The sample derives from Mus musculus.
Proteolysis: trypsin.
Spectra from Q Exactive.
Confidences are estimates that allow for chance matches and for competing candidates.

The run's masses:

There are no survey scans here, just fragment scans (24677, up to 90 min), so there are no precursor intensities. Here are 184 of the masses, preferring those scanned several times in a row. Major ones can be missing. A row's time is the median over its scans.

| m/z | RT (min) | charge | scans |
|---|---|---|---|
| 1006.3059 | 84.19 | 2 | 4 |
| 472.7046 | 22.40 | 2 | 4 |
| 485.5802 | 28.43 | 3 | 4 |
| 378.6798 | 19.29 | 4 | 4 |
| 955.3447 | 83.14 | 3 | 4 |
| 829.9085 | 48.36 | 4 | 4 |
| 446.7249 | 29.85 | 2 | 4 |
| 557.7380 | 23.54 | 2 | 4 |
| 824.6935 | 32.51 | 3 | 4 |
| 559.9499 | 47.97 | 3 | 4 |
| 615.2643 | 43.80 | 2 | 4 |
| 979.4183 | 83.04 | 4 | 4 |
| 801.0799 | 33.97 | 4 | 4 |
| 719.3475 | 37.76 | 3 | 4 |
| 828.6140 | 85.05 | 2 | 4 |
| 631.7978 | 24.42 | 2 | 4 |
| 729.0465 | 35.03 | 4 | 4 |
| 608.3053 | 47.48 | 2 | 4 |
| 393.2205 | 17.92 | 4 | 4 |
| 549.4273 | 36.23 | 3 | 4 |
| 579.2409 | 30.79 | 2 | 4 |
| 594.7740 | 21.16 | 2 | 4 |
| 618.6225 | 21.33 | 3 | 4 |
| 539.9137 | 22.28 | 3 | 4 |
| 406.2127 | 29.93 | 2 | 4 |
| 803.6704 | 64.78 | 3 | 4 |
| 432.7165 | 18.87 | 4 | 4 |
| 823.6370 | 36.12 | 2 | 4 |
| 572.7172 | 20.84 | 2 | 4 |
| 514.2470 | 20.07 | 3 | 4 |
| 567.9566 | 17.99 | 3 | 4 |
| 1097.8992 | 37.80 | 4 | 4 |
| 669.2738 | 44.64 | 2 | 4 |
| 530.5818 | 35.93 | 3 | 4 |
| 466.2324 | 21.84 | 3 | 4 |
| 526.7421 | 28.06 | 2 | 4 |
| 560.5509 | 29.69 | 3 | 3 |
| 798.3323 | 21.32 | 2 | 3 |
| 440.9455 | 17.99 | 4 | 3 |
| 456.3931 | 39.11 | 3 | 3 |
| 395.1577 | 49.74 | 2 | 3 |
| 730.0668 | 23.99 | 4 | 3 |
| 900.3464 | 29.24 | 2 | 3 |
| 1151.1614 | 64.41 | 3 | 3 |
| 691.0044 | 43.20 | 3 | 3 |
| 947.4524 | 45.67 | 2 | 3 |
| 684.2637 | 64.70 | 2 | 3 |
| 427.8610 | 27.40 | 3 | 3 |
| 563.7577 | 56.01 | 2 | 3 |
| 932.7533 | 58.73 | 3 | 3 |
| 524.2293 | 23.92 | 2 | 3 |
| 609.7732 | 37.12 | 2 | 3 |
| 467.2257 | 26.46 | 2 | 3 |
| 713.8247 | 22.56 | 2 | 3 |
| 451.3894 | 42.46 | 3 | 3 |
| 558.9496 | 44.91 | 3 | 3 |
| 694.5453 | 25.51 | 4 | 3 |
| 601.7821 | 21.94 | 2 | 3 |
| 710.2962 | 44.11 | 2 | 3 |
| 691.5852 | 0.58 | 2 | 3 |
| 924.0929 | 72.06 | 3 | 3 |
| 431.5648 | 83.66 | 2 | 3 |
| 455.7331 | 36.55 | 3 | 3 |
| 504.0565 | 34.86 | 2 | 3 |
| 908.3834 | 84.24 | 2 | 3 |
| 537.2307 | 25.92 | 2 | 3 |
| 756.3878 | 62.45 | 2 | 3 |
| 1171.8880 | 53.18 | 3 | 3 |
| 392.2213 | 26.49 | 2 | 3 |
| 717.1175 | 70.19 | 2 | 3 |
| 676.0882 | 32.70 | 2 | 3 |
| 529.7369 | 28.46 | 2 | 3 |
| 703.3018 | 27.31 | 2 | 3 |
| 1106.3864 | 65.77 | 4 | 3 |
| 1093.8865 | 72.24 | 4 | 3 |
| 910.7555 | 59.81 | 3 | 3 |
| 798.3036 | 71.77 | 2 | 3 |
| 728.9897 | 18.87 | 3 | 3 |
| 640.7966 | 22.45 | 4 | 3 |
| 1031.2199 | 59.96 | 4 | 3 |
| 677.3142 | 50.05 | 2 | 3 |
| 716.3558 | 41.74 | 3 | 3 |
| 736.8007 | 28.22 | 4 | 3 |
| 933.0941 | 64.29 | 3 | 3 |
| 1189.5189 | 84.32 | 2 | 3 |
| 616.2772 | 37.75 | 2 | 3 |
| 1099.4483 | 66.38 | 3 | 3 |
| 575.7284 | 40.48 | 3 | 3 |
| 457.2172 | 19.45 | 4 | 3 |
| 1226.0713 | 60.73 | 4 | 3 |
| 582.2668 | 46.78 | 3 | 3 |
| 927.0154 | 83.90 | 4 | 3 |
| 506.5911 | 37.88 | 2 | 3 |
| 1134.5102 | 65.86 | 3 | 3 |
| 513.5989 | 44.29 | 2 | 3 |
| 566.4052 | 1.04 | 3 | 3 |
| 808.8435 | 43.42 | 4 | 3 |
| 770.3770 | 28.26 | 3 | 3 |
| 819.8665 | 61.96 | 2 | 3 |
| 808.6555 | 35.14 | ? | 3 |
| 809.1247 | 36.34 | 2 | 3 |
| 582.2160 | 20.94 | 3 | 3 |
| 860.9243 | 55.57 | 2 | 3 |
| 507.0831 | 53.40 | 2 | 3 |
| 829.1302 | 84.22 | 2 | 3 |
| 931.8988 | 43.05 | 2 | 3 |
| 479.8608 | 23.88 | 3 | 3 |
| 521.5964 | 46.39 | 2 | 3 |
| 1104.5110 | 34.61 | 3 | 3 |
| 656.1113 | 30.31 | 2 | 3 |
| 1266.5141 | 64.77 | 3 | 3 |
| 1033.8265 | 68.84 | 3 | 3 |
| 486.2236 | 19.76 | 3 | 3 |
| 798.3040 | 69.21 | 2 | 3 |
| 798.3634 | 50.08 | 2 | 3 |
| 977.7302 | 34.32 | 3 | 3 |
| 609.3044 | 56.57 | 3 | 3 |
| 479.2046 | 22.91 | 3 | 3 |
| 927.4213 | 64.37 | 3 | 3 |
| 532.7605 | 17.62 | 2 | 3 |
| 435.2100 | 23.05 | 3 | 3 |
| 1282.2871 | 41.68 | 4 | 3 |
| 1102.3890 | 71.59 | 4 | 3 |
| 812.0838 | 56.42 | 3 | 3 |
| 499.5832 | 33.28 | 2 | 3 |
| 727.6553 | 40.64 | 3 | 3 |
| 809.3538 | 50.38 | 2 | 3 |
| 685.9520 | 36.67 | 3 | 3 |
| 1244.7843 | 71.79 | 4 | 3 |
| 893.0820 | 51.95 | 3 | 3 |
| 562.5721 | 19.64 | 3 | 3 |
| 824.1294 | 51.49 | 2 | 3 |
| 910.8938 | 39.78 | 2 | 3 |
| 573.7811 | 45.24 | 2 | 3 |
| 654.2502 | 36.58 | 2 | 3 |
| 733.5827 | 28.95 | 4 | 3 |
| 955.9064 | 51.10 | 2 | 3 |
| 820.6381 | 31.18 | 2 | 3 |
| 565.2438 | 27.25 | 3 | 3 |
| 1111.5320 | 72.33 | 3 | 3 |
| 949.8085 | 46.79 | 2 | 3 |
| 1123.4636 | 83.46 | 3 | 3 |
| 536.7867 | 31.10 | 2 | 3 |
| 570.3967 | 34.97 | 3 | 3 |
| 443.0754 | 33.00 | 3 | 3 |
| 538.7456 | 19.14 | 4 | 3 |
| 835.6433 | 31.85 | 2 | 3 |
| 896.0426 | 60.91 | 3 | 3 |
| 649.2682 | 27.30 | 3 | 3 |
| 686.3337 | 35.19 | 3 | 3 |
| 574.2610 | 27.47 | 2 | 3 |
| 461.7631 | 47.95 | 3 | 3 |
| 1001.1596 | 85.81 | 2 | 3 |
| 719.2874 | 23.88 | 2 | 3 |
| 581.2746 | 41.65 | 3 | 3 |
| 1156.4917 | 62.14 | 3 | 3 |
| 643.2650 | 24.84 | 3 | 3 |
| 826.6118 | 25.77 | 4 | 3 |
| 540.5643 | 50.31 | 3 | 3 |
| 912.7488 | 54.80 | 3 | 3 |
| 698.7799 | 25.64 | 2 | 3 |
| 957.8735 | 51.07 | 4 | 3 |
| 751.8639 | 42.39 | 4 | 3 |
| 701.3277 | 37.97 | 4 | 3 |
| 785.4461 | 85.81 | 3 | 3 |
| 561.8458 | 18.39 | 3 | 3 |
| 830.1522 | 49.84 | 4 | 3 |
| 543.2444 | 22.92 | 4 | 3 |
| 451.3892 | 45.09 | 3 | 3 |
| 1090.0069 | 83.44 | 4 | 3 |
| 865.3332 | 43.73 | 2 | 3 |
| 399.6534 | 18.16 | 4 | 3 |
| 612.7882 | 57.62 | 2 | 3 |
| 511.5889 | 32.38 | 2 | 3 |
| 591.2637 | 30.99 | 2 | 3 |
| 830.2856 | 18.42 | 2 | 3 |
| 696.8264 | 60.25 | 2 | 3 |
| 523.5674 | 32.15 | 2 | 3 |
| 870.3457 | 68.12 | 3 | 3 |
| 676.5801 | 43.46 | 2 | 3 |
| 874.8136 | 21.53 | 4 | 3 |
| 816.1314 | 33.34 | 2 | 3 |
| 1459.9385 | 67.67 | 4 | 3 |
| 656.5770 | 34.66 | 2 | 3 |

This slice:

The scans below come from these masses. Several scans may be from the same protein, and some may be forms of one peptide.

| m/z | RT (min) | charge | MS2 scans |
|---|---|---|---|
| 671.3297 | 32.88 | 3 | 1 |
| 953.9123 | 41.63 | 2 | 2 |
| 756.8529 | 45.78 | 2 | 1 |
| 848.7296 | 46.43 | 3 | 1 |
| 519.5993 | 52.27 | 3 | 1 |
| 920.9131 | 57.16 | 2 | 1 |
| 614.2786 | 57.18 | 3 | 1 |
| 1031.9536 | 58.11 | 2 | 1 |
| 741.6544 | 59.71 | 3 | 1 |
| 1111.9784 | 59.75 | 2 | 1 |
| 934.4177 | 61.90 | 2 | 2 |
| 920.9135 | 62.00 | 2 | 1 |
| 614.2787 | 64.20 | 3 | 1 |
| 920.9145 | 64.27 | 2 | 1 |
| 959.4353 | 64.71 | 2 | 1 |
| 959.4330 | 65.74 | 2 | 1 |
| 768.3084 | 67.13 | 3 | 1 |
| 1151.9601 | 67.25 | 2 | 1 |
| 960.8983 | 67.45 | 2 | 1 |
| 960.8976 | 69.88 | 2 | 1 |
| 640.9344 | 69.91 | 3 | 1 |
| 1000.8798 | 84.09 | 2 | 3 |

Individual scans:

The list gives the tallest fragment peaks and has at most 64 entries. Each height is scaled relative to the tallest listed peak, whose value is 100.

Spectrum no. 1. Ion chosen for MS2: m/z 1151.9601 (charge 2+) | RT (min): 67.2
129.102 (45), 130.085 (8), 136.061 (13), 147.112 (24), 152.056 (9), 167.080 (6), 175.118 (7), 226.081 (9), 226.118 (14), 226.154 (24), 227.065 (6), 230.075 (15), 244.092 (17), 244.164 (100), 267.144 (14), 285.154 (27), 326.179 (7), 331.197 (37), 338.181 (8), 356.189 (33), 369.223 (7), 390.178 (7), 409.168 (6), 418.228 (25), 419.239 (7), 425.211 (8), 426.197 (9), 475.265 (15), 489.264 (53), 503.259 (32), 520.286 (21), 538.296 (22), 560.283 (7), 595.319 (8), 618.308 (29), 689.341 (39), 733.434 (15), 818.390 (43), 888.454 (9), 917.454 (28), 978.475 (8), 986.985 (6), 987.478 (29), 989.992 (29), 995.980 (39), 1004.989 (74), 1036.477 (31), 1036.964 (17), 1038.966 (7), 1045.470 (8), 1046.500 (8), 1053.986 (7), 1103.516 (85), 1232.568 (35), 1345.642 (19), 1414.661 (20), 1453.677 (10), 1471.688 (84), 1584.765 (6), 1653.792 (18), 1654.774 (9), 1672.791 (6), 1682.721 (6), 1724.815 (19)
Plausible peptides:
  S[Phospho]SKAS[Phospho]LGS[Phospho]LEGEVEAEASSPK - 0.50
  SS[Phospho]KAS[Phospho]LGS[Phospho]LEGEVEAEASSPK - 0.45
From: AHNAK nucleoprotein (Ahnak, E9Q616)
Assigned peaks under the best match: 129.102 -> y1-H2O, 130.085 -> y1-NH3, 147.112 -> y1, 226.154 -> y2-H2O, 244.164 -> y2, 285.154 -> b3-H3PO4, 331.197 -> y3, 356.189 -> b4-H3PO4, 418.228 -> y4, 489.264 -> y5, 618.308 -> y6, 689.341 -> y7, 818.390 -> y8, 917.454 -> y9, 1046.500 -> y10, 1103.516 -> y11, 1232.568 -> y12, 1345.642 -> y13, 1414.661 -> y14-H3PO4, 1471.688 -> y15-H3PO4, 1584.765 -> y16-H3PO4, 1682.721 -> y16

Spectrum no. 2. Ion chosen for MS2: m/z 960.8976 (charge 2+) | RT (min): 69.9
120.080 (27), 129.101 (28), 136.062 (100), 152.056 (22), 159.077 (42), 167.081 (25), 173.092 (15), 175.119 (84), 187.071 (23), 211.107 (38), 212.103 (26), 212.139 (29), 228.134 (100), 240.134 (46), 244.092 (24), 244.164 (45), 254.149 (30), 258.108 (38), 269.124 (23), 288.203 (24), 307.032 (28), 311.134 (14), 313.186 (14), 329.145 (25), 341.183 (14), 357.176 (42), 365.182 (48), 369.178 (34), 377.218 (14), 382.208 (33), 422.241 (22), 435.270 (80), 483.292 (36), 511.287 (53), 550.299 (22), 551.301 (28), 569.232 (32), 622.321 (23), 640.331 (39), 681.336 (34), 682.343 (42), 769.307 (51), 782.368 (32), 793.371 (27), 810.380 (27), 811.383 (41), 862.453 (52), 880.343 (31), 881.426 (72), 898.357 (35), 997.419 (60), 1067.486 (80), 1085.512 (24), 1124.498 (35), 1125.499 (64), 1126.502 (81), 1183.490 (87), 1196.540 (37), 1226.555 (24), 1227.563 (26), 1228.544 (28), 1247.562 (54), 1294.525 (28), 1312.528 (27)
Plausible peptides:
  ASLGS[Phospho]LEGEVEAEASS[Phospho]PK - 0.90
From: AHNAK nucleoprotein (Ahnak, E9Q616)
Assigned peaks: 129.101 -> y1-H2O, 159.077 -> b2, 244.164 -> y2, 254.149 -> b3-H2O, 313.186 -> y3-H3PO4, 511.287 -> b6-H3PO4, 569.232 -> y5, 640.331 -> b7-H3PO4, 769.307 -> y7, 880.343 -> y8-H2O, 898.357 -> y8, 997.419 -> y9, 1085.512 -> y11-H3PO4, 1183.490 -> y11, 1294.525 -> y12-H2O, 1312.528 -> y12

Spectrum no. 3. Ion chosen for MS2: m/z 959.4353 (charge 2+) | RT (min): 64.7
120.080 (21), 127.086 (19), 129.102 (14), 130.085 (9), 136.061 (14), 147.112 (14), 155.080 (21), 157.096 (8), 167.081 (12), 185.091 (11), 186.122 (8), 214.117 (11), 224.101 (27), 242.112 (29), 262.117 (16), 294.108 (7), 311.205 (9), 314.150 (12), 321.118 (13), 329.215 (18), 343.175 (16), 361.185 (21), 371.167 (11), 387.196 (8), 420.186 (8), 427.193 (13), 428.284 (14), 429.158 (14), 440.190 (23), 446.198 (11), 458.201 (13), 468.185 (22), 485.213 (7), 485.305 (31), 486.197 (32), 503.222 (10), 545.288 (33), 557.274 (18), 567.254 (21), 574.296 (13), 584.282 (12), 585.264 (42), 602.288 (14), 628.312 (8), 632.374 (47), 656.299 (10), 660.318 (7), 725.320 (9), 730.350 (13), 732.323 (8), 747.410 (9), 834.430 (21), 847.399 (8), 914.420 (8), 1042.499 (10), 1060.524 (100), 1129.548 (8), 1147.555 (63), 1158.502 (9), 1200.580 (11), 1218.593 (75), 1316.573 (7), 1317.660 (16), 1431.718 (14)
Plausible peptides:
  GPSFNVASPESDFGVS[Phospho]LK - 0.99
From: AHNAK nucleoprotein (Ahnak, E9Q616)
Assigned peaks: 120.080 -> F immonium, 127.086 -> a2, 129.102 -> y1-H2O, 130.085 -> y1-NH3, 147.112 -> y1, 155.080 -> b2, 157.096 -> internal GV, 167.081 -> internal PS-H2O, 185.091 -> internal PS, 214.117 -> a3, 224.101 -> b3-H2O, 242.112 -> b3, 262.117 -> internal FN, 329.215 -> y3-H3PO4, 361.185 -> internal FNV, 371.167 -> b4-H2O, 427.193 -> y3, 428.284 -> y4-H3PO4, 429.158 -> internal PESD, 446.198 -> internal PSFN, 485.213 -> b5-H2O, 485.305 -> y5-H3PO4, 486.197 -> b5-NH3, 503.222 -> b5, 574.296 -> a6, 584.282 -> b6-H2O, 585.264 -> b6-NH3, 602.288 -> b6, 632.374 -> y6-H3PO4, 656.299 -> b7-NH3, 730.350 -> y6, 834.430 -> y8-H3PO4, 1060.524 -> y10-H3PO4, 1147.555 -> y11-H3PO4, 1158.502 -> y10, 1218.593 -> y12-H3PO4, 1316.573 -> y12, 1317.660 -> y13-H3PO4, 1431.718 -> y14-H3PO4

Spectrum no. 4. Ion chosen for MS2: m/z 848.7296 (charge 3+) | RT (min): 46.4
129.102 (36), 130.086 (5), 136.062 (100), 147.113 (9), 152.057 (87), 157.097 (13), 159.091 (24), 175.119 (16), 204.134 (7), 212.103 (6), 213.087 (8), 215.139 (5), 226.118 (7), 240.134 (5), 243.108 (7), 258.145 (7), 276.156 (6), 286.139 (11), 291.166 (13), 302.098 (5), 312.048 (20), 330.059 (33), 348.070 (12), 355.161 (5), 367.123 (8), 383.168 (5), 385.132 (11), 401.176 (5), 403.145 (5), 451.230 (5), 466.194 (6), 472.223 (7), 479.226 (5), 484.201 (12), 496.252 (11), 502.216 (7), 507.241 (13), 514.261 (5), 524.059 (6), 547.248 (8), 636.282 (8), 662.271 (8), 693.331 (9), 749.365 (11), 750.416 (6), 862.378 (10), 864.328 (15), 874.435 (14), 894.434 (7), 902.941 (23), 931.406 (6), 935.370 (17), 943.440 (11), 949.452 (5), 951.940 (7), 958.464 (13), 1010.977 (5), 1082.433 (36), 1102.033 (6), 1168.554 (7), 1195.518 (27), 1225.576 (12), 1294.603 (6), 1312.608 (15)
Plausible peptides:
  GGQTGLQGPGLS[Phospho]VSGPQGHLESESGK - 0.95
From: AHNAK nucleoprotein (Ahnak, E9Q616)
Assigned peaks: 129.102 -> y1-H2O, 130.086 -> y1-NH3, 147.113 -> y1, 204.134 -> y2, 212.103 -> internal GPG, 243.108 -> b3, 291.166 -> y3, 383.168 -> b5-H2O, 401.176 -> b5, 472.223 -> y9^2, 496.252 -> b6-H2O, 507.241 -> y5, 514.261 -> b6, 636.282 -> y6, 749.365 -> y7, 874.435 -> y18-H3PO4^2, 902.941 -> y19-H3PO4^2, 943.440 -> y9, 951.940 -> y19^2, 1168.554 -> y11, 1225.576 -> y12, 1294.603 -> y13-H2O, 1312.608 -> y13

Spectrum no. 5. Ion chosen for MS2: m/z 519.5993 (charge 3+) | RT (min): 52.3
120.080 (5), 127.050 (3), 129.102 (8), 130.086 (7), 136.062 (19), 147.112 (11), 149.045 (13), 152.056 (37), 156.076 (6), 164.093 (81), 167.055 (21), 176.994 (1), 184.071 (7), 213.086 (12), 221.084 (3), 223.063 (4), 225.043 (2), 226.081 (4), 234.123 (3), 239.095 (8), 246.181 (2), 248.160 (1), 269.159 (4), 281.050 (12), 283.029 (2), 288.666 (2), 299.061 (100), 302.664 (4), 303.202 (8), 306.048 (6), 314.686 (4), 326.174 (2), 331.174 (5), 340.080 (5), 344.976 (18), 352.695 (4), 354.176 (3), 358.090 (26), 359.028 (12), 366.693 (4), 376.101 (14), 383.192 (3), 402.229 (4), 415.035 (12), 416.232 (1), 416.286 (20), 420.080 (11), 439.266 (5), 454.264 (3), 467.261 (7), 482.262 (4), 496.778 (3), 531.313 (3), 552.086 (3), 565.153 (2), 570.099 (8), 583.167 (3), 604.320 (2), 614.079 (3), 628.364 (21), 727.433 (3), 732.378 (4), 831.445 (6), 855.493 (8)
Plausible peptides:
  GS[Phospho]GLGLHGAVPDIGVK - 0.99
From: AHNAK nucleoprotein (Ahnak, E9Q616)
Assigned peaks: 127.050 -> b2-H3PO4, 129.102 -> y1-H2O, 130.086 -> y1-NH3, 147.112 -> y1, 184.071 -> b3-H3PO4, 246.181 -> y2, 302.664 -> b7-H3PO4^2, 303.202 -> y3, 314.686 -> y6^2, 331.174 -> b8-H3PO4^2, 354.176 -> b5-H3PO4, 366.693 -> b9-H3PO4^2, 383.192 -> internal AVPD, 416.286 -> y4, 467.261 -> b6-H3PO4, 482.262 -> internal PDIGV, 496.778 -> y10^2, 531.313 -> y5, 604.320 -> b7-H3PO4, 628.364 -> y6, 727.433 -> y7, 732.378 -> b9-H3PO4, 831.445 -> b10-H3PO4, 855.493 -> y9

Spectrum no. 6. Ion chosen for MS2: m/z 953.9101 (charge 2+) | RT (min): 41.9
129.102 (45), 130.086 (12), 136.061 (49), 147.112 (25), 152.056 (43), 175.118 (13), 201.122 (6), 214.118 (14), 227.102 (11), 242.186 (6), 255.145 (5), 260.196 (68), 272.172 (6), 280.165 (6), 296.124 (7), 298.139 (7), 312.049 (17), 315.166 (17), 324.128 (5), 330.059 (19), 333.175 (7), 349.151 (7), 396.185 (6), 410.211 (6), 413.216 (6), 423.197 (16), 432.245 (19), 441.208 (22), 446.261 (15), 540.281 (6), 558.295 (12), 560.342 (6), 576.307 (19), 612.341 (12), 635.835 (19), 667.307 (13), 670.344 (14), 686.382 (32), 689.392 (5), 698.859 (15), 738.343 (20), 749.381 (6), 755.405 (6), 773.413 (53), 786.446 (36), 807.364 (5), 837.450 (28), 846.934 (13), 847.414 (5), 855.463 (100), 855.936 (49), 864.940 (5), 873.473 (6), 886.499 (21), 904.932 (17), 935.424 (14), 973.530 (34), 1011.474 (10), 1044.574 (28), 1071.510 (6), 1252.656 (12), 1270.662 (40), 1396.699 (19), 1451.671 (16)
Plausible peptides:
  GGVTGS[Phospho]PEASISGS[Phospho]KGDLK - 0.90
  GGVTGS[Phospho]PEASIS[Phospho]GSKGDLK - 0.05
From: AHNAK nucleoprotein (Ahnak, E9Q616)
Assigned peaks under the best match: 129.102 -> y1-H2O, 130.086 -> y1-NH3, 147.112 -> y1, 214.118 -> b3, 242.186 -> y2-H2O, 260.196 -> y2, 298.139 -> internal PEA, 315.166 -> b4, 432.245 -> y4, 441.208 -> b6-H3PO4, 560.342 -> y5, 635.835 -> y13-H3PO4^2, 667.307 -> b8-H3PO4, 686.382 -> y7-H3PO4, 738.343 -> b9-H3PO4, 773.413 -> y8-H3PO4, 886.499 -> y9-H3PO4, 904.932 -> p-H3PO4^2, 973.530 -> y10-H3PO4, 1044.574 -> y11-H3PO4, 1071.510 -> y10, 1270.662 -> y13-H3PO4

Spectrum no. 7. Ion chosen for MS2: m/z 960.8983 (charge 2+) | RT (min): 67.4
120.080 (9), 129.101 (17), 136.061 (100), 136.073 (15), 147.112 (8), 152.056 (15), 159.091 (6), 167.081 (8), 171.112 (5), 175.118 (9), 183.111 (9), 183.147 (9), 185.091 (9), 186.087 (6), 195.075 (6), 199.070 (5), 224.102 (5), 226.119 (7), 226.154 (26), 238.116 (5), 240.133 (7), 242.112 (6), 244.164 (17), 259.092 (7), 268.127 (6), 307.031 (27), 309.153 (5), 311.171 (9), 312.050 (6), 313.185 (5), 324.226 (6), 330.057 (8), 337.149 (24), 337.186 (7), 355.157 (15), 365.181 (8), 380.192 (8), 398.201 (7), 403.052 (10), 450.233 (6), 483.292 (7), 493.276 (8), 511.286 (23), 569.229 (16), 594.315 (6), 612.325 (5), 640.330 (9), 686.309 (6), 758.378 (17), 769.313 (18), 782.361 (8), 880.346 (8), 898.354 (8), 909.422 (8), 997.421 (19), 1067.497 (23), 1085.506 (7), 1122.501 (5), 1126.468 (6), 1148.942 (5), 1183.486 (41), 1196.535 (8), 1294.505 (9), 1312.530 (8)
Same precursor as scan 2, but 2 min earlier. A modification may sit on another residue here, which would move the fragments between the two sites. Shared peaks include that scan's y2, y5, y7, y8, y9, y11 and y12.
Plausible peptides:
  AS[Phospho]LGSLEGEVEAEASS[Phospho]PK - 0.65
  ASLGS[Phospho]LEGEVEAEASS[Phospho]PK - 0.30
From: AHNAK nucleoprotein (Ahnak, E9Q616)
Assigned peaks under the best match: 129.101 -> y1-H2O, 147.112 -> y1, 226.154 -> y2-H2O, 244.164 -> y2, 311.171 -> b4-H3PO4, 313.185 -> y3-H3PO4, 398.201 -> b5-H3PO4, 450.233 -> y9-H3PO4^2, 511.286 -> b6-H3PO4, 569.229 -> y5, 640.330 -> b7-H3PO4, 769.313 -> y7, 880.346 -> y8-H2O, 898.354 -> y8, 997.421 -> y9, 1085.506 -> y11-H3PO4, 1126.468 -> y10, 1183.486 -> y11, 1294.505 -> y12-H2O, 1312.530 -> y12

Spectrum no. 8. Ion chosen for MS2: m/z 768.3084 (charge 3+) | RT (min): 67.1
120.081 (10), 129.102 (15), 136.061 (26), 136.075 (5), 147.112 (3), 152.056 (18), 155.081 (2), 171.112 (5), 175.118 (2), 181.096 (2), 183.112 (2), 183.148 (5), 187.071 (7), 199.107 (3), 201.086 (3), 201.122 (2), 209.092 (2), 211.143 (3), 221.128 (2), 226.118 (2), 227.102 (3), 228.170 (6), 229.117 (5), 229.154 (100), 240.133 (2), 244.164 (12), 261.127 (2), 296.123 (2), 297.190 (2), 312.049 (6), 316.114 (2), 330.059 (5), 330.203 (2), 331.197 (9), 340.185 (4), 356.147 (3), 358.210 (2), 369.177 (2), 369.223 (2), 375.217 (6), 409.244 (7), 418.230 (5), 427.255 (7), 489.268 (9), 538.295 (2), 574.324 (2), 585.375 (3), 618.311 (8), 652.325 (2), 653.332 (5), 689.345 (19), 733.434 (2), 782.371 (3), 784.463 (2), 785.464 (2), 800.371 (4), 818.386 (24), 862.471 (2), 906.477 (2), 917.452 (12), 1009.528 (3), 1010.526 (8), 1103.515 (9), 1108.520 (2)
Plausible peptides:
  SS[Phospho]KAS[Phospho]LGS[Phospho]LEGEVEAEASSPK - 0.30
  S[Phospho]SKAS[Phospho]LGS[Phospho]LEGEVEAEASSPK - 0.25
  S[Phospho]S[Phospho]KASLGS[Phospho]LEGEVEAEASSPK - 0.20
  S[Phospho]S[Phospho]KAS[Phospho]LGSLEGEVEAEASSPK - 0.15
From: AHNAK nucleoprotein (Ahnak, E9Q616)
Assigned peaks under the best match: 129.102 -> y1-H2O, 147.112 -> y1, 244.164 -> y2, 316.114 -> internal EGE, 331.197 -> y3, 418.230 -> y4, 489.268 -> y5, 618.311 -> y6, 689.345 -> y7, 800.371 -> y8-H2O, 818.386 -> y8, 917.452 -> y9, 1103.515 -> y11

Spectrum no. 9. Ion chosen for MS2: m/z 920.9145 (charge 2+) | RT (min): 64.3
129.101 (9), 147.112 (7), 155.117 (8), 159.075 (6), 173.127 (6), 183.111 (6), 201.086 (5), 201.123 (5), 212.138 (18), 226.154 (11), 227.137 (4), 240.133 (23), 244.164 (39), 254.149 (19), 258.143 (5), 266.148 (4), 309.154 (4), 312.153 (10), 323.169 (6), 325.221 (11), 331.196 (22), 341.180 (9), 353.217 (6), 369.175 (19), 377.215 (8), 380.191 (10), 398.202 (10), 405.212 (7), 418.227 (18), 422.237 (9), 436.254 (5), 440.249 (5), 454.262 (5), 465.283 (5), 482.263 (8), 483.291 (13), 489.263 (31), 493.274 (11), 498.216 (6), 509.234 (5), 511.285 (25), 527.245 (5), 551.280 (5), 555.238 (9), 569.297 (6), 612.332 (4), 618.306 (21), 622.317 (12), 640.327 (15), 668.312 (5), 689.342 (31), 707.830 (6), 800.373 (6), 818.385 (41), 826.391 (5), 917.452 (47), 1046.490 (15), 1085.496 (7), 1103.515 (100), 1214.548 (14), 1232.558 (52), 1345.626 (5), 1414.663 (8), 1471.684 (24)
Against scan 2, this peptide measures about 79.97 Da lighter. Recurring here: scan 2's b2 and y2. Moved by the same mass: that scan's y5 to 489.263, y7 to 689.342, y8 to 818.385, y9 to 917.452, y11 to 1103.515.
Plausible peptides:
  ASLGS[Phospho]LEGEVEAEASSPK - 0.99
From: AHNAK nucleoprotein (Ahnak, E9Q616)
Assigned peaks: 129.101 -> y1-H2O, 147.112 -> y1, 159.075 -> b2, 173.127 -> internal SL-CO, 183.111 -> internal SL-H2O, 201.086 -> internal EA, 201.123 -> internal SL, 226.154 -> y2-H2O, 227.137 -> y2-NH3, 240.133 -> internal SLG-H2O, 244.164 -> y2, 254.149 -> b3-H2O, 258.143 -> internal SLG, 331.196 -> y3, 398.202 -> b5-H3PO4, 418.227 -> y4, 489.263 -> y5, 511.285 -> b6-H3PO4, 618.306 -> y6, 640.327 -> b7-H3PO4, 689.342 -> y7, 707.830 -> y14-H3PO4^2, 800.373 -> y8-H2O, 818.385 -> y8, 826.391 -> b9-H3PO4, 917.452 -> y9, 1046.490 -> y10, 1085.496 -> y11-H2O, 1103.515 -> y11, 1214.548 -> y12-H2O, 1232.558 -> y12, 1414.663 -> y14-H3PO4, 1471.684 -> y15-H3PO4

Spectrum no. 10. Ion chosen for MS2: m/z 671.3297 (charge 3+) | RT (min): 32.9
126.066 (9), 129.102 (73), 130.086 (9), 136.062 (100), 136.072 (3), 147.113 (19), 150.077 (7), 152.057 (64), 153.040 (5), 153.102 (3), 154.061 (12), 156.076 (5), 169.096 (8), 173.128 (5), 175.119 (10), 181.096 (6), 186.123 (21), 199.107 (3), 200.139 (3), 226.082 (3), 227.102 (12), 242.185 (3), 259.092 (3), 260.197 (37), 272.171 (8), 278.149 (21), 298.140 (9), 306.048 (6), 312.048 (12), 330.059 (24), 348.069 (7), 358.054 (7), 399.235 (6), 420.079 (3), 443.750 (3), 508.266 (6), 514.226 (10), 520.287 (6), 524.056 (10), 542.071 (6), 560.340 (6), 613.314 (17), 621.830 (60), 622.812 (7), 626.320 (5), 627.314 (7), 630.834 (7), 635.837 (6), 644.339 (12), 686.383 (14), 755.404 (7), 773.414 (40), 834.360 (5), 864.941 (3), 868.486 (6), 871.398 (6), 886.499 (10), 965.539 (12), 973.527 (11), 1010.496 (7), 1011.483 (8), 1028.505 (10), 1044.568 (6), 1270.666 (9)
Relative to scan 6, this peptide measures about 105.16 Da heavier. Shared peaks include scan 6's y1, y2 and y5.
Plausible peptides:
  GKGGVTGSPEASISGS[Phospho]KGDLK - 0.90
  GKGGVTGSPEASIS[Phospho]GSKGDLK - 0.05
From: AHNAK nucleoprotein (Ahnak, E9Q616)
Assigned peaks under the best match: 129.102 -> y1-H2O, 130.086 -> y1-NH3, 147.113 -> y1, 169.096 -> b2-NH3, 186.123 -> b2, 242.185 -> y2-H2O, 260.197 -> y2, 298.140 -> internal PEA, 399.235 -> b5, 443.750 -> y9-H3PO4^2, 560.340 -> y5, 626.320 -> b8-H2O, 627.314 -> b8-NH3, 635.837 -> y13-H3PO4^2, 644.339 -> b8, 686.383 -> y7-H3PO4, 773.414 -> y8-H3PO4, 864.941 -> y19-H3PO4^2, 871.398 -> y8, 886.499 -> y9-H3PO4, 973.527 -> y10-H3PO4, 1010.496 -> b12-H2O, 1011.483 -> b12-NH3, 1028.505 -> b12, 1044.568 -> y11-H3PO4, 1270.666 -> y13-H3PO4

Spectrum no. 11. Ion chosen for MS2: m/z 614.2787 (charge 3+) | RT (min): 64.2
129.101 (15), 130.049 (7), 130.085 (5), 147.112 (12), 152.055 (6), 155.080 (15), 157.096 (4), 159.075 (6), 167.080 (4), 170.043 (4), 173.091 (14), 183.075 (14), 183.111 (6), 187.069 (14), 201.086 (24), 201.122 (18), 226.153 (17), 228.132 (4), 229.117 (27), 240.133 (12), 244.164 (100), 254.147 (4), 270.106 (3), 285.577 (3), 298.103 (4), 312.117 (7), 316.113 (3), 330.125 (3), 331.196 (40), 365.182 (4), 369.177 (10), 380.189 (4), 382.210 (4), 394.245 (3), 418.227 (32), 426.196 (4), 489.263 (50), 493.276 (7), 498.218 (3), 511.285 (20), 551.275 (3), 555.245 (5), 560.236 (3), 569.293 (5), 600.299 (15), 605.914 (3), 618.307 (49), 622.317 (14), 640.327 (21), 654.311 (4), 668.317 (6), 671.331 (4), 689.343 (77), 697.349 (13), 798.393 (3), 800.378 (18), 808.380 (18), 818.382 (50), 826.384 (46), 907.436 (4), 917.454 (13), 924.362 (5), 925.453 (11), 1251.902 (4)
The same neutral mass as scan 9, at another charge and at about the same time. The peaks in common include scan 9's y2, y3, y4, y5, y6, y7, y8 and y9.
Plausible peptides:
  ASLGS[Phospho]LEGEVEAEASSPK - 0.95
From: AHNAK nucleoprotein (Ahnak, E9Q616)
Assigned peaks: 129.101 -> y1-H2O, 130.085 -> y1-NH3, 147.112 -> y1, 157.096 -> y3-H2O^2, 159.075 -> b2, 173.091 -> internal EA-CO, 183.075 -> internal EA-H2O, 183.111 -> internal SL-H2O, 187.069 -> internal EG, 201.086 -> internal EA, 201.122 -> internal SL, 226.153 -> y2-H2O, 229.117 -> internal EV, 244.164 -> y2, 254.147 -> b3-H2O, 298.103 -> internal EGE-H2O, 312.117 -> internal EAE-H2O, 316.113 -> internal EGE, 330.125 -> internal EAE, 331.196 -> y3, 418.227 -> y4, 489.263 -> y5, 511.285 -> b6-H3PO4, 600.299 -> y6-H2O, 618.307 -> y6, 640.327 -> b7-H3PO4, 671.331 -> y7-H2O, 689.343 -> y7, 697.349 -> b8-H3PO4, 800.378 -> y8-H2O, 818.382 -> y8, 826.384 -> b9-H3PO4, 917.454 -> y9, 924.362 -> b9, 925.453 -> b10-H3PO4

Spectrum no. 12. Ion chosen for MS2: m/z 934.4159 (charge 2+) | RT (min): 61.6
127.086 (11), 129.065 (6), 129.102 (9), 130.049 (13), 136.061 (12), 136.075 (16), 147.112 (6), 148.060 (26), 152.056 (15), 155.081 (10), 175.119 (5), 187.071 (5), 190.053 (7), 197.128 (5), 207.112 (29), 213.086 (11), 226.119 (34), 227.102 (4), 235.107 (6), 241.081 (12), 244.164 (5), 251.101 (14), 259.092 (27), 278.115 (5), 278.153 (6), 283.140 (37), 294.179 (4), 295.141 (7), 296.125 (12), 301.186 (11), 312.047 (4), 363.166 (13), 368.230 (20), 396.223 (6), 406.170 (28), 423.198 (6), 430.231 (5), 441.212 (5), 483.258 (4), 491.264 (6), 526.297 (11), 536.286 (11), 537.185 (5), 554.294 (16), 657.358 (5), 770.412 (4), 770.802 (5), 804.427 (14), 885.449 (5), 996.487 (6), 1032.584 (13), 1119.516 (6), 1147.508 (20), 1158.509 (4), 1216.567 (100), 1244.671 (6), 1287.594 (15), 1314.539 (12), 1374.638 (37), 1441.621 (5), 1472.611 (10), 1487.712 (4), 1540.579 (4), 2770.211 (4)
Plausible peptides:
  GPQISAPS[Phospho]MDFNLEGPK - 0.99
From: AHNAK nucleoprotein (Ahnak, E9Q616)
Assigned peaks: 127.086 -> a2, 129.102 -> y1-H2O, 147.112 -> y1, 155.081 -> b2, 187.071 -> internal EG, 226.119 -> internal PQ, 244.164 -> y2, 283.140 -> b3, 301.186 -> y3, 368.230 -> a4, 396.223 -> b4, 430.231 -> y4, 483.258 -> b5, 526.297 -> y5-NH3, 536.286 -> b6-H2O, 554.294 -> b6, 657.358 -> y6, 804.427 -> y7, 1119.516 -> y10-H3PO4, 1216.567 -> y11-H3PO4, 1287.594 -> y12-H3PO4, 1314.539 -> y11, 1374.638 -> y13-H3PO4, 1472.611 -> y13, 1487.712 -> y14-H3PO4

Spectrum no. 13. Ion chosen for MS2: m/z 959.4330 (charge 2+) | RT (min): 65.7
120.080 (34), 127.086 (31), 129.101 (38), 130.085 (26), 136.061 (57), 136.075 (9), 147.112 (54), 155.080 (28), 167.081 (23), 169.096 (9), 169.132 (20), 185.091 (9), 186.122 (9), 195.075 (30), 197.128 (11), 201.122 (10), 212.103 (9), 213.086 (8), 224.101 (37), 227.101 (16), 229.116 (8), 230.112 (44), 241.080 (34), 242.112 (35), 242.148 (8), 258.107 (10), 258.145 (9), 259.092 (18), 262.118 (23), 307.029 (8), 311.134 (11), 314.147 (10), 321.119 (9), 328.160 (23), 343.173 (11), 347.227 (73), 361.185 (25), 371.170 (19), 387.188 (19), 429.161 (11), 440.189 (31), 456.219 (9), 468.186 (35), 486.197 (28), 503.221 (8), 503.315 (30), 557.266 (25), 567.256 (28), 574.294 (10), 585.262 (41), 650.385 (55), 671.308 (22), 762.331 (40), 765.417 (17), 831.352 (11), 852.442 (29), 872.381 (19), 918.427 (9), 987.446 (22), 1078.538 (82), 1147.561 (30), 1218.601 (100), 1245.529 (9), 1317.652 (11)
Same precursor as scan 3. A modification may sit on another residue here, which would move the fragments between the two sites. Shared peaks include scan 3's b2, b3, b5 and y1.
Plausible peptides:
  GPSFNVAS[Phospho]PESDFGVSLK - 0.99
From: AHNAK nucleoprotein (Ahnak, E9Q616)
Assigned peaks: 120.080 -> F immonium, 127.086 -> a2, 129.101 -> y1-H2O, 130.085 -> y1-NH3, 147.112 -> y1, 155.080 -> b2, 167.081 -> internal PS-H2O, 185.091 -> internal PS, 201.122 -> internal SL, 224.101 -> b3-H2O, 227.101 -> internal PE, 242.112 -> b3, 262.118 -> internal FN, 347.227 -> y3, 361.185 -> internal FNV, 371.170 -> b4-H2O, 429.161 -> internal PESD, 486.197 -> b5-NH3, 503.221 -> b5, 503.315 -> y5, 585.262 -> b6-NH3, 650.385 -> y6, 765.417 -> y7, 852.442 -> y8, 1078.538 -> y10, 1147.561 -> y11-H3PO4, 1218.601 -> y12-H3PO4, 1245.529 -> y11, 1317.652 -> y13-H3PO4

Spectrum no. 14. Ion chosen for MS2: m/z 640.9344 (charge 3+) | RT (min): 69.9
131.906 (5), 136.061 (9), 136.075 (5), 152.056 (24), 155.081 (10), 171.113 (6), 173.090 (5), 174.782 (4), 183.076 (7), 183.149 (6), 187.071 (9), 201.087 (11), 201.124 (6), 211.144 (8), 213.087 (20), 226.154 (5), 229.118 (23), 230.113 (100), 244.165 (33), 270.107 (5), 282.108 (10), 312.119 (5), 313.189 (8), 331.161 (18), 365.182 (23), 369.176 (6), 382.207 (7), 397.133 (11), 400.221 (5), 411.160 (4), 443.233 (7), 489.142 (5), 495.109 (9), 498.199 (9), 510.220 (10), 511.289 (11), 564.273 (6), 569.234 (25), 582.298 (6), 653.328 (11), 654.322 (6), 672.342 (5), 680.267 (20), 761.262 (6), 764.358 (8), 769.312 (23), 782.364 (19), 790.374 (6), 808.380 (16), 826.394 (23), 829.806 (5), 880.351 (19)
The same neutral mass as scan 2, in a different charge state and at about the same time. Shared peaks include scan 2's y2, y5 and y7.
Plausible peptides:
  ASLGS[Phospho]LEGEVEAEASS[Phospho]PK - 0.55
  AS[Phospho]LGSLEGEVEAEASS[Phospho]PK - 0.35
From: AHNAK nucleoprotein (Ahnak, E9Q616)
Assigned peaks under the best match: 226.154 -> y2-H2O, 244.165 -> y2, 313.189 -> y3-H3PO4, 400.221 -> y4-H3PO4, 411.160 -> y3, 498.199 -> y4, 511.289 -> b6-H3PO4, 569.234 -> y5, 680.267 -> y6-H2O, 769.312 -> y7, 826.394 -> b9-H3PO4, 880.351 -> y8-H2O

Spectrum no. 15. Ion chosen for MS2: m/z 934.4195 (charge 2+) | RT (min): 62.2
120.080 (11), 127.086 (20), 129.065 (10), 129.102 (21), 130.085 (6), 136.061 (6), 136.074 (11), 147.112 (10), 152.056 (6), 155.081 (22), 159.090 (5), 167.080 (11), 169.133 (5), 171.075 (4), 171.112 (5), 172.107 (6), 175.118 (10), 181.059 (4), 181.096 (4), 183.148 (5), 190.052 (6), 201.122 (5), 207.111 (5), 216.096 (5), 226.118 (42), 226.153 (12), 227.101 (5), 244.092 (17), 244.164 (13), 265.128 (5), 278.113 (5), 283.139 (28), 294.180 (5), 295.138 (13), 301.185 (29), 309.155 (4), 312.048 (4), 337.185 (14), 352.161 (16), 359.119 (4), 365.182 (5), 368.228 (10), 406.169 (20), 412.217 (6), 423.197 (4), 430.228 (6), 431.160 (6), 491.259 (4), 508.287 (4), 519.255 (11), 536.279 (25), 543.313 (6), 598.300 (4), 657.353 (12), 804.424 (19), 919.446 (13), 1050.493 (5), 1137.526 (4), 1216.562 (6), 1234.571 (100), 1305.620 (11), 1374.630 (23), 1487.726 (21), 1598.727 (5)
The same precursor as scan 12. A modification may sit on another residue here, which would move the fragments between the two sites. Shared peaks include that scan's b2, b3, y1, y2, y3, y4, y6 and y7.
Plausible peptides:
  GPQIS[Phospho]APSMDFNLEGPK - 0.99
From: AHNAK nucleoprotein (Ahnak, E9Q616)
Assigned peaks: 120.080 -> F immonium, 127.086 -> a2, 129.102 -> y1-H2O, 130.085 -> y1-NH3, 147.112 -> y1, 155.081 -> b2, 226.118 -> internal PQ, 226.153 -> y2-H2O, 244.164 -> y2, 265.128 -> b3-H2O, 283.139 -> b3, 301.185 -> y3, 412.217 -> y4-H2O, 430.228 -> y4, 431.160 -> internal PSMD, 536.279 -> b6-H3PO4, 543.313 -> y5, 657.353 -> y6, 804.424 -> y7, 919.446 -> y8, 1050.493 -> y9, 1137.526 -> y10, 1216.562 -> y11-H2O, 1234.571 -> y11, 1305.620 -> y12, 1374.630 -> y13-H3PO4, 1487.726 -> y14-H3PO4

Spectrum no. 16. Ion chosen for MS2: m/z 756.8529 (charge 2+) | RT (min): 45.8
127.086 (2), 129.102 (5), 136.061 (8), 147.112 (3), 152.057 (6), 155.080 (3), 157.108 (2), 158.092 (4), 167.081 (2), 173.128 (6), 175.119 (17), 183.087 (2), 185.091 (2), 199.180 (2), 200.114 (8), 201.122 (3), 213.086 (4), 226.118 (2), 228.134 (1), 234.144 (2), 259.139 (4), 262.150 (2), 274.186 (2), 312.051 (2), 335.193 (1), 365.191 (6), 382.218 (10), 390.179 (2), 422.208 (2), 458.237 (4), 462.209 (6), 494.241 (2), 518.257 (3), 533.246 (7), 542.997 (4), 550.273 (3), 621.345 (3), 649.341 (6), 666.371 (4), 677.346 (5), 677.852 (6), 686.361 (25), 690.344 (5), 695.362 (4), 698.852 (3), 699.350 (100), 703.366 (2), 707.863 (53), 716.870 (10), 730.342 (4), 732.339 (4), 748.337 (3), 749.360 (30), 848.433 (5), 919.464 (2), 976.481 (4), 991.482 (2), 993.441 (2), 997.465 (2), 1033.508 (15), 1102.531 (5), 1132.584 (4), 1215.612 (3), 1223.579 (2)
Plausible peptides:
  GPQVS[Phospho]SSLNLDTSK - 0.60
  GPQVSS[Phospho]SLNLDTSK - 0.20
  GPQVSSS[Phospho]LNLDTSK - 0.15
From: AHNAK nucleoprotein (Ahnak, E9Q616)
Assigned peaks under the best match: 127.086 -> a2, 129.102 -> y1-H2O, 147.112 -> y1, 155.080 -> b2, 234.144 -> y2, 335.193 -> y3, 677.346 -> y6, 707.863 -> p-H3PO4^2, 748.337 -> p-NH3^2, 1033.508 -> y10-H3PO4, 1132.584 -> y11-H3PO4

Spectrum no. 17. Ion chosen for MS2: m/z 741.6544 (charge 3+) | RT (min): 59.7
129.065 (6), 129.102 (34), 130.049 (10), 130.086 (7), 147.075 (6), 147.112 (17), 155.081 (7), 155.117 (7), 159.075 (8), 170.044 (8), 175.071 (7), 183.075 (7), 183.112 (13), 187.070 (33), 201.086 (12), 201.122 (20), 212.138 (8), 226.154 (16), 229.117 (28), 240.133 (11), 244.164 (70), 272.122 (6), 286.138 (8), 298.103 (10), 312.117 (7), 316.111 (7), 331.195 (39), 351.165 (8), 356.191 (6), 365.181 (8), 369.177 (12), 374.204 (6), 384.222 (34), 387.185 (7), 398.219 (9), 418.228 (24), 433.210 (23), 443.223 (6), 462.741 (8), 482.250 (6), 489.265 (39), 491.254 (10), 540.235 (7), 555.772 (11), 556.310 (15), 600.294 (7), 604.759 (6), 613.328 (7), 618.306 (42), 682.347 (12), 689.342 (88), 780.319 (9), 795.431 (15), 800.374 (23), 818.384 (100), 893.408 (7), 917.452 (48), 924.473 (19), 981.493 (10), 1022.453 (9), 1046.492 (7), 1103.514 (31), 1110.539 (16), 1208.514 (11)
Compared with scan 9, the neutral mass is about 382.13 Da heavier. The peaks in common include that scan's y4, y5, y6, y7, y8, y9, y10 and y11.
Plausible peptides:
  SSKAS[Phospho]LGS[Phospho]LEGEVEAEASSPK - 0.95
From: AHNAK nucleoprotein (Ahnak, E9Q616)
Assigned peaks: 129.102 -> y1-H2O, 130.086 -> y1-NH3, 147.075 -> a2, 147.112 -> y1, 159.075 -> internal AS, 175.071 -> b2, 183.075 -> internal EA-H2O, 187.070 -> internal EG, 201.086 -> internal EA, 201.122 -> internal EV-CO, 226.154 -> y2-H2O, 229.117 -> internal EV, 244.164 -> y2, 272.122 -> internal AEA, 286.138 -> b3-NH3, 298.103 -> internal EGE-H2O, 316.111 -> internal EGE, 331.195 -> y3, 356.191 -> b4-H2O, 374.204 -> b4, 418.228 -> y4, 443.223 -> b5-H3PO4, 489.265 -> y5, 540.235 -> b11-H3PO4^2, 556.310 -> b6-H3PO4, 600.294 -> y6-H2O, 604.759 -> b12-H3PO4^2, 613.328 -> b7-H3PO4, 618.306 -> y6, 689.342 -> y7, 780.319 -> b8-H3PO4, 800.374 -> y8-H2O, 818.384 -> y8, 893.408 -> b9-H3PO4, 917.452 -> y9, 1022.453 -> b10-H3PO4, 1046.492 -> y10, 1103.514 -> y11, 1208.514 -> b12-H3PO4

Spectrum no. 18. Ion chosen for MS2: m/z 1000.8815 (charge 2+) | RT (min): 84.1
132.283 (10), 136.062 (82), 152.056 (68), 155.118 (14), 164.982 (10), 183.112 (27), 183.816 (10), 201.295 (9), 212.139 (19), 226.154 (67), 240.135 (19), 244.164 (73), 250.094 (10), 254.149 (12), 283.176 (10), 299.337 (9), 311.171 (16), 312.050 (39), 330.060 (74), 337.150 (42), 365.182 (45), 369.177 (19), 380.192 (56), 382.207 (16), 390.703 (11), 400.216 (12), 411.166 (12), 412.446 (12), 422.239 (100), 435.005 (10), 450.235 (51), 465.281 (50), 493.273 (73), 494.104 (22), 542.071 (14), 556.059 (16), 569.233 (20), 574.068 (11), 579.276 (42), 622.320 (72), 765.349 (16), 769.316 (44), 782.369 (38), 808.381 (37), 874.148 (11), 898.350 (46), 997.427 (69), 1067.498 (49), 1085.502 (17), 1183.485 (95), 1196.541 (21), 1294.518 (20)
Compared with scan 2, the neutral mass is about 79.97 Da heavier. The peaks in common include that scan's y2, y5, y7, y8, y9 and y11.
Plausible peptides:
  AS[Phospho]LGS[Phospho]LEGEVEAEASS[Phospho]PK - 0.90
From: AHNAK nucleoprotein (Ahnak, E9Q616)
Assigned peaks: 226.154 -> y2-H2O, 244.164 -> y2, 254.149 -> b3-H3PO4, 311.171 -> b4-H3PO4, 400.216 -> y4-H3PO4, 411.166 -> y3, 450.235 -> y9-H3PO4^2, 569.233 -> y5, 769.316 -> y7, 898.350 -> y8, 997.427 -> y9, 1085.502 -> y11-H3PO4, 1183.485 -> y11, 1294.518 -> y12-H2O

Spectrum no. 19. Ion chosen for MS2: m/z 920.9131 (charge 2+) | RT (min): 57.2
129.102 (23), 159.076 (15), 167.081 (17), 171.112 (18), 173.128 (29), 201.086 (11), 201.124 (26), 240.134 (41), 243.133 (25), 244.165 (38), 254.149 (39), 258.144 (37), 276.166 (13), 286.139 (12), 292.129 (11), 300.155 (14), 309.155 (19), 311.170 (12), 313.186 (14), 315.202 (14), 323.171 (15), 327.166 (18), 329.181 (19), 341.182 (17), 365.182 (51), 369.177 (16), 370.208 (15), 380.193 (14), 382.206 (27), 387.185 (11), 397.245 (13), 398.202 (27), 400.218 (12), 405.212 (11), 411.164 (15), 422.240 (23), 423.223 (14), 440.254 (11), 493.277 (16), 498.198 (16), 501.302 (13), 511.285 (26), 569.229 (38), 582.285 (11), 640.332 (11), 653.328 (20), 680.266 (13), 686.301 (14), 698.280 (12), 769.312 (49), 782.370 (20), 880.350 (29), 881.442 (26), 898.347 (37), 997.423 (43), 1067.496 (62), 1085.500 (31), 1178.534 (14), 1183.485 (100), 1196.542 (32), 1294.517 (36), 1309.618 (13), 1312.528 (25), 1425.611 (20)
Compared with scan 2, this peptide measures about 79.97 Da lighter. The peaks in common include that scan's b2, y2, y5, y7, y8, y9, y11 and y12.
Plausible peptides:
  ASLGSLEGEVEAEASS[Phospho]PK - 0.99
From: AHNAK nucleoprotein (Ahnak, E9Q616)
Assigned peaks: 129.102 -> y1-H2O, 159.076 -> b2, 171.112 -> internal LG, 173.128 -> internal SL-CO, 201.086 -> internal EA, 201.124 -> internal SL, 240.134 -> internal SLG-H2O, 243.133 -> internal LE, 244.165 -> y2, 254.149 -> b3-H2O, 258.144 -> internal SLG, 286.139 -> internal GEV, 300.155 -> internal LEG, 311.170 -> b4-H2O, 313.186 -> y3-H3PO4, 329.181 -> b4, 387.185 -> internal GSLE, 398.202 -> b5-H2O, 400.218 -> y4-H3PO4, 411.164 -> y3, 498.198 -> y4, 511.285 -> b6-H2O, 569.229 -> y5, 640.332 -> b7-H2O, 680.266 -> y6-H2O, 698.280 -> y6, 769.312 -> y7, 880.350 -> y8-H2O, 898.347 -> y8, 997.423 -> y9, 1085.500 -> y11-H3PO4, 1183.485 -> y11, 1294.517 -> y12-H2O, 1312.528 -> y12, 1425.611 -> y13

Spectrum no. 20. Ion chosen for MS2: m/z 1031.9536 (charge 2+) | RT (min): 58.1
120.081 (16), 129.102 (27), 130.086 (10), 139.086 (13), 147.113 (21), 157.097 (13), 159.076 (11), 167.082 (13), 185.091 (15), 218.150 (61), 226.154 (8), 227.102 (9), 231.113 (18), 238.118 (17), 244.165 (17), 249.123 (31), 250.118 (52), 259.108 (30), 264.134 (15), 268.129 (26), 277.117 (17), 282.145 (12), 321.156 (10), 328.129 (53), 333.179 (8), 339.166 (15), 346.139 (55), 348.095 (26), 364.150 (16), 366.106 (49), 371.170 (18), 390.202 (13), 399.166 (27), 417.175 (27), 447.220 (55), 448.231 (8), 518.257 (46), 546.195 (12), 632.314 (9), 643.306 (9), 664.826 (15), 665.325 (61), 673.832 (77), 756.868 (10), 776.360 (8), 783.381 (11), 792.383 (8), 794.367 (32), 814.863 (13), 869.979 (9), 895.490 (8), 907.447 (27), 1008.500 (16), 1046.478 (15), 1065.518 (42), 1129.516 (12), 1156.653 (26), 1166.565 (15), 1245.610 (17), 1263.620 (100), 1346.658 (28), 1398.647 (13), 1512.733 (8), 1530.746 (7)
Plausible peptides:
  EFSAPST[Phospho]PTGTLEFAGGDAK - 0.95
From: AHNAK nucleoprotein (Ahnak, E9Q616)
Assigned peaks: 120.081 -> F immonium, 129.102 -> y1-H2O, 130.086 -> y1-NH3, 147.113 -> y1, 157.097 -> internal PS-CO, 159.076 -> internal SA, 167.082 -> internal PS-H2O, 185.091 -> internal PS, 218.150 -> y2, 249.123 -> a2, 259.108 -> b2-H2O, 277.117 -> b2, 333.179 -> y3, 346.139 -> b3-H2O, 348.095 -> internal PST[Phospho]-H2O, 364.150 -> b3, 366.106 -> internal PST[Phospho], 390.202 -> y4, 417.175 -> b4-H2O, 447.220 -> y5, 518.257 -> y6, 632.314 -> y13^2, 665.325 -> y7, 673.832 -> y14-H3PO4^2, 776.360 -> y8-H2O, 794.367 -> y8, 814.863 -> y16^2, 907.447 -> y9, 1008.500 -> y10, 1065.518 -> y11, 1166.565 -> y12, 1245.610 -> y13-H2O, 1263.620 -> y13, 1346.658 -> y14-H3PO4, 1530.746 -> y16-H3PO4

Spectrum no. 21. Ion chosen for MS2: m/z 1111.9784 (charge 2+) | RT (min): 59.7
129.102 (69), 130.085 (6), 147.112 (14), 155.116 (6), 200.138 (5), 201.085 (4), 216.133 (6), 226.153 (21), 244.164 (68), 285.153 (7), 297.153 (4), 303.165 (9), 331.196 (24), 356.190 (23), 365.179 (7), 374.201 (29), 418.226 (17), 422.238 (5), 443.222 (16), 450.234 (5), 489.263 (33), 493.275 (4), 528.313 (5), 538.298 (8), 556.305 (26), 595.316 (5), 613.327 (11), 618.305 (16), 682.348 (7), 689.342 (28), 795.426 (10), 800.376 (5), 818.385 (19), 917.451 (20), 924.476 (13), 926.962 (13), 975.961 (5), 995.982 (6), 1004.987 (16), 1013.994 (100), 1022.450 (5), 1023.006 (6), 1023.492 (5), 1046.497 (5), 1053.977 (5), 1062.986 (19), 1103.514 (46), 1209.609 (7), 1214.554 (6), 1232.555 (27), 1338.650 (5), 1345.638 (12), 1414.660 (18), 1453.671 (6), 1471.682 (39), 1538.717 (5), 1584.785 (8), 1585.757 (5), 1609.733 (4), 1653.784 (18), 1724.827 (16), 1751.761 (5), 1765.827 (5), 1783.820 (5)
Same neutral mass as scan 17, in a different charge state and at about the same time. Shared peaks include scan 17's y4, y5, y6, y7, y8, y9, y10 and y11.
Plausible peptides:
  SSKAS[Phospho]LGS[Phospho]LEGEVEAEASSPK - 0.99
From: AHNAK nucleoprotein (Ahnak, E9Q616)
Assigned peaks: 129.102 -> y1-H2O, 130.085 -> y1-NH3, 147.112 -> y1, 200.138 -> internal KA, 201.085 -> internal EA, 216.133 -> internal SK, 226.153 -> y2-H2O, 244.164 -> y2, 285.153 -> b3-H2O, 303.165 -> b3, 331.196 -> y3, 356.190 -> b4-H2O, 374.201 -> b4, 418.226 -> y4, 443.222 -> b5-H3PO4, 489.263 -> y5, 556.305 -> b6-H3PO4, 613.327 -> b7-H3PO4, 618.305 -> y6, 689.342 -> y7, 800.376 -> y8-H2O, 818.385 -> y8, 917.451 -> y9, 1022.450 -> b10-H3PO4, 1046.497 -> y10, 1062.986 -> p-H3PO4^2, 1103.514 -> y11, 1214.554 -> y12-H2O, 1232.555 -> y12, 1345.638 -> y13, 1414.660 -> y14-H3PO4, 1471.682 -> y15-H3PO4, 1751.761 -> y17-H3PO4

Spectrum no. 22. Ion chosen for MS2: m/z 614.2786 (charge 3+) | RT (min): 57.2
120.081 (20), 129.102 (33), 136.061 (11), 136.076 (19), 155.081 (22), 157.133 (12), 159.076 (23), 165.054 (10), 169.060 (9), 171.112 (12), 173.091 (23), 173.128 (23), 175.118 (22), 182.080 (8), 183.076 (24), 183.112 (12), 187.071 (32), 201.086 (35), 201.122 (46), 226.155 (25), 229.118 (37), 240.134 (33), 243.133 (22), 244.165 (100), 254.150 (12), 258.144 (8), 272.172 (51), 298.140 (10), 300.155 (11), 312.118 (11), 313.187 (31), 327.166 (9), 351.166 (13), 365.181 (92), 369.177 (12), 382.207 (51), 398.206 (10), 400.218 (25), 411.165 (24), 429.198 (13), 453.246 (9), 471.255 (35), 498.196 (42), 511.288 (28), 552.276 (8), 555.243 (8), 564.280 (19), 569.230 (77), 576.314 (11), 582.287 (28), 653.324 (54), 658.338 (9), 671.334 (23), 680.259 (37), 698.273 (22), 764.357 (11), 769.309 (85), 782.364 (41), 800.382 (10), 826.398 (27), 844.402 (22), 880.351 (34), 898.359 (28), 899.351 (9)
The same neutral mass as scan 19, in a different charge state and at about the same time. Recurring here: scan 19's b2, y2, y3, y4, y5, y6, y7 and y8.
Plausible peptides:
  ASLGSLEGEVEAEASS[Phospho]PK - 0.99
From: AHNAK nucleoprotein (Ahnak, E9Q616)
Assigned peaks: 129.102 -> y1-H2O, 159.076 -> b2, 169.060 -> internal EG-H2O, 171.112 -> internal LG, 173.091 -> internal EA-CO, 173.128 -> internal SL-CO, 183.076 -> internal EA-H2O, 183.112 -> internal SL-H2O, 187.071 -> internal EG, 201.086 -> internal EA, 201.122 -> internal SL, 226.155 -> y2-H2O, 229.118 -> internal EV, 240.134 -> internal SLG-H2O, 243.133 -> internal LE, 244.165 -> y2, 254.150 -> b3-H2O, 258.144 -> internal SLG, 300.155 -> internal LEG, 313.187 -> y3-H3PO4, 398.206 -> b5-H2O, 400.218 -> y4-H3PO4, 411.165 -> y3, 429.198 -> internal LEGE, 471.255 -> y5-H3PO4, 498.196 -> y4, 511.288 -> b6-H2O, 569.230 -> y5, 658.338 -> b7, 671.334 -> y7-H3PO4, 680.259 -> y6-H2O, 698.273 -> y6, 769.309 -> y7, 800.382 -> y8-H3PO4, 826.398 -> b9-H2O, 844.402 -> b9, 898.359 -> y8

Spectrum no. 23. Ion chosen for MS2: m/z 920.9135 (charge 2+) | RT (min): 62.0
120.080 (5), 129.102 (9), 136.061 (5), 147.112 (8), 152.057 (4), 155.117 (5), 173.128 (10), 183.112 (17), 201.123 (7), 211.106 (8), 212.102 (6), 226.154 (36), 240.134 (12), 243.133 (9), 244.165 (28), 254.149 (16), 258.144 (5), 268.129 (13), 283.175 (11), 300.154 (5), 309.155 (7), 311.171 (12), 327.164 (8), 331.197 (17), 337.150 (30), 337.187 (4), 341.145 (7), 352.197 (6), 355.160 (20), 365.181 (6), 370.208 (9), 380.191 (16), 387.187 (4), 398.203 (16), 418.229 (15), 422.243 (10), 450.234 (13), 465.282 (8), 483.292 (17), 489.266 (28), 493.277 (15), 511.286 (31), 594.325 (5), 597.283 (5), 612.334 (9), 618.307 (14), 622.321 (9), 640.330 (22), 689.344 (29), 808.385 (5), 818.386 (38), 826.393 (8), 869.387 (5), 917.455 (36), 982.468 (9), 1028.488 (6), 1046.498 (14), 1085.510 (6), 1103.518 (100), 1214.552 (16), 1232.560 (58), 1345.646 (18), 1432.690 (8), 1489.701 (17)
Same neutral mass as scan 11, in a different charge state, but 2 min earlier. A modification may sit on another residue here, which would move the fragments between the two sites. The peaks in common include that scan's y2, y3, y4, y5, y6, y7, y8 and y9.
Plausible peptides:
  AS[Phospho]LGSLEGEVEAEASSPK - 0.99
From: AHNAK nucleoprotein (Ahnak, E9Q616)
Assigned peaks: 129.102 -> y1-H2O, 147.112 -> y1, 173.128 -> internal SL-CO, 183.112 -> internal SL-H2O, 201.123 -> internal SL, 226.154 -> y2-H2O, 240.134 -> internal LGS-H2O, 243.133 -> internal LE, 244.165 -> y2, 254.149 -> b3-H3PO4, 258.144 -> internal LGS, 300.154 -> internal LEG, 311.171 -> b4-H3PO4, 331.197 -> y3, 387.187 -> internal GSLE, 398.203 -> b5-H3PO4, 418.229 -> y4, 489.266 -> y5, 511.286 -> b6-H3PO4, 618.307 -> y6, 640.330 -> b7-H3PO4, 689.344 -> y7, 818.386 -> y8, 826.393 -> b9-H3PO4, 917.455 -> y9, 1028.488 -> y10-H2O, 1046.498 -> y10, 1085.510 -> y11-H2O, 1103.518 -> y11, 1214.552 -> y12-H2O, 1232.560 -> y12, 1345.646 -> y13, 1489.701 -> y15

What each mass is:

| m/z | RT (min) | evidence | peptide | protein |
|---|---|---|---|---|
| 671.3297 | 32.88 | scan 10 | GKGGVTGSPEASISGS[Phospho]KGDLK (site uncertain) | Ahnak |
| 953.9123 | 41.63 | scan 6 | GGVTGS[Phospho]PEASISGS[Phospho]KGDLK (site uncertain) | Ahnak |
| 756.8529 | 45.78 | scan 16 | GPQVS[Phospho]SSLNLDTSK (site uncertain) | Ahnak |
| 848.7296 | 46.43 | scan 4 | GGQTGLQGPGLS[Phospho]VSGPQGHLESESGK | Ahnak |
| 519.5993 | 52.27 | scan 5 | GS[Phospho]GLGLHGAVPDIGVK | Ahnak |
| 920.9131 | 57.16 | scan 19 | ASLGSLEGEVEAEASS[Phospho]PK | Ahnak |
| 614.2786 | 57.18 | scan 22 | ASLGSLEGEVEAEASS[Phospho]PK | Ahnak |
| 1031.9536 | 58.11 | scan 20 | EFSAPST[Phospho]PTGTLEFAGGDAK | Ahnak |
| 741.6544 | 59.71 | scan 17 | SSKAS[Phospho]LGS[Phospho]LEGEVEAEASSPK | Ahnak |
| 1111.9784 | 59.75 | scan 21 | SSKAS[Phospho]LGS[Phospho]LEGEVEAEASSPK | Ahnak |
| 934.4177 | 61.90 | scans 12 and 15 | GPQIS[Phospho]APSMDFNLEGPK | Ahnak |
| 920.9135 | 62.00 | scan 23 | AS[Phospho]LGSLEGEVEAEASSPK | Ahnak |
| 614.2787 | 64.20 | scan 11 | ASLGS[Phospho]LEGEVEAEASSPK | Ahnak |
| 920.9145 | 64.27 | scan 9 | ASLGS[Phospho]LEGEVEAEASSPK | Ahnak |
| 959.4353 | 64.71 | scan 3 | GPSFNVASPESDFGVS[Phospho]LK | Ahnak |
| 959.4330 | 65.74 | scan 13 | GPSFNVAS[Phospho]PESDFGVSLK | Ahnak |
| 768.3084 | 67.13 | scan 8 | SS[Phospho]KAS[Phospho]LGS[Phospho]LEGEVEAEASSPK (site uncertain) | Ahnak |
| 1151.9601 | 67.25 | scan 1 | S[Phospho]SKAS[Phospho]LGS[Phospho]LEGEVEAEASSPK (site uncertain) | Ahnak |
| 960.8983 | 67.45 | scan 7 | AS[Phospho]LGSLEGEVEAEASS[Phospho]PK (site uncertain) | Ahnak |
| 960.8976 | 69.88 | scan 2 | ASLGS[Phospho]LEGEVEAEASS[Phospho]PK | Ahnak |
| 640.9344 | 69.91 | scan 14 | ASLGS[Phospho]LEGEVEAEASS[Phospho]PK (site uncertain) | Ahnak |
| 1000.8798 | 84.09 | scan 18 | AS[Phospho]LGS[Phospho]LEGEVEAEASS[Phospho]PK | Ahnak |

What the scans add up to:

- Scans 1, 2, 3, 4, 5, 6, 7, 8, 9, 10, 11, 12, 13, 14, 15, 16, 17, 18, 19, 20, 21, 22 and 23: 10 peptides of AHNAK nucleoprotein (Ahnak, E9Q616). These scans cover residues 5224-5240, 5302-5335, 5372-5385, 5403-5428, 5497-5538 and 5561-5580 of its 5656 residues.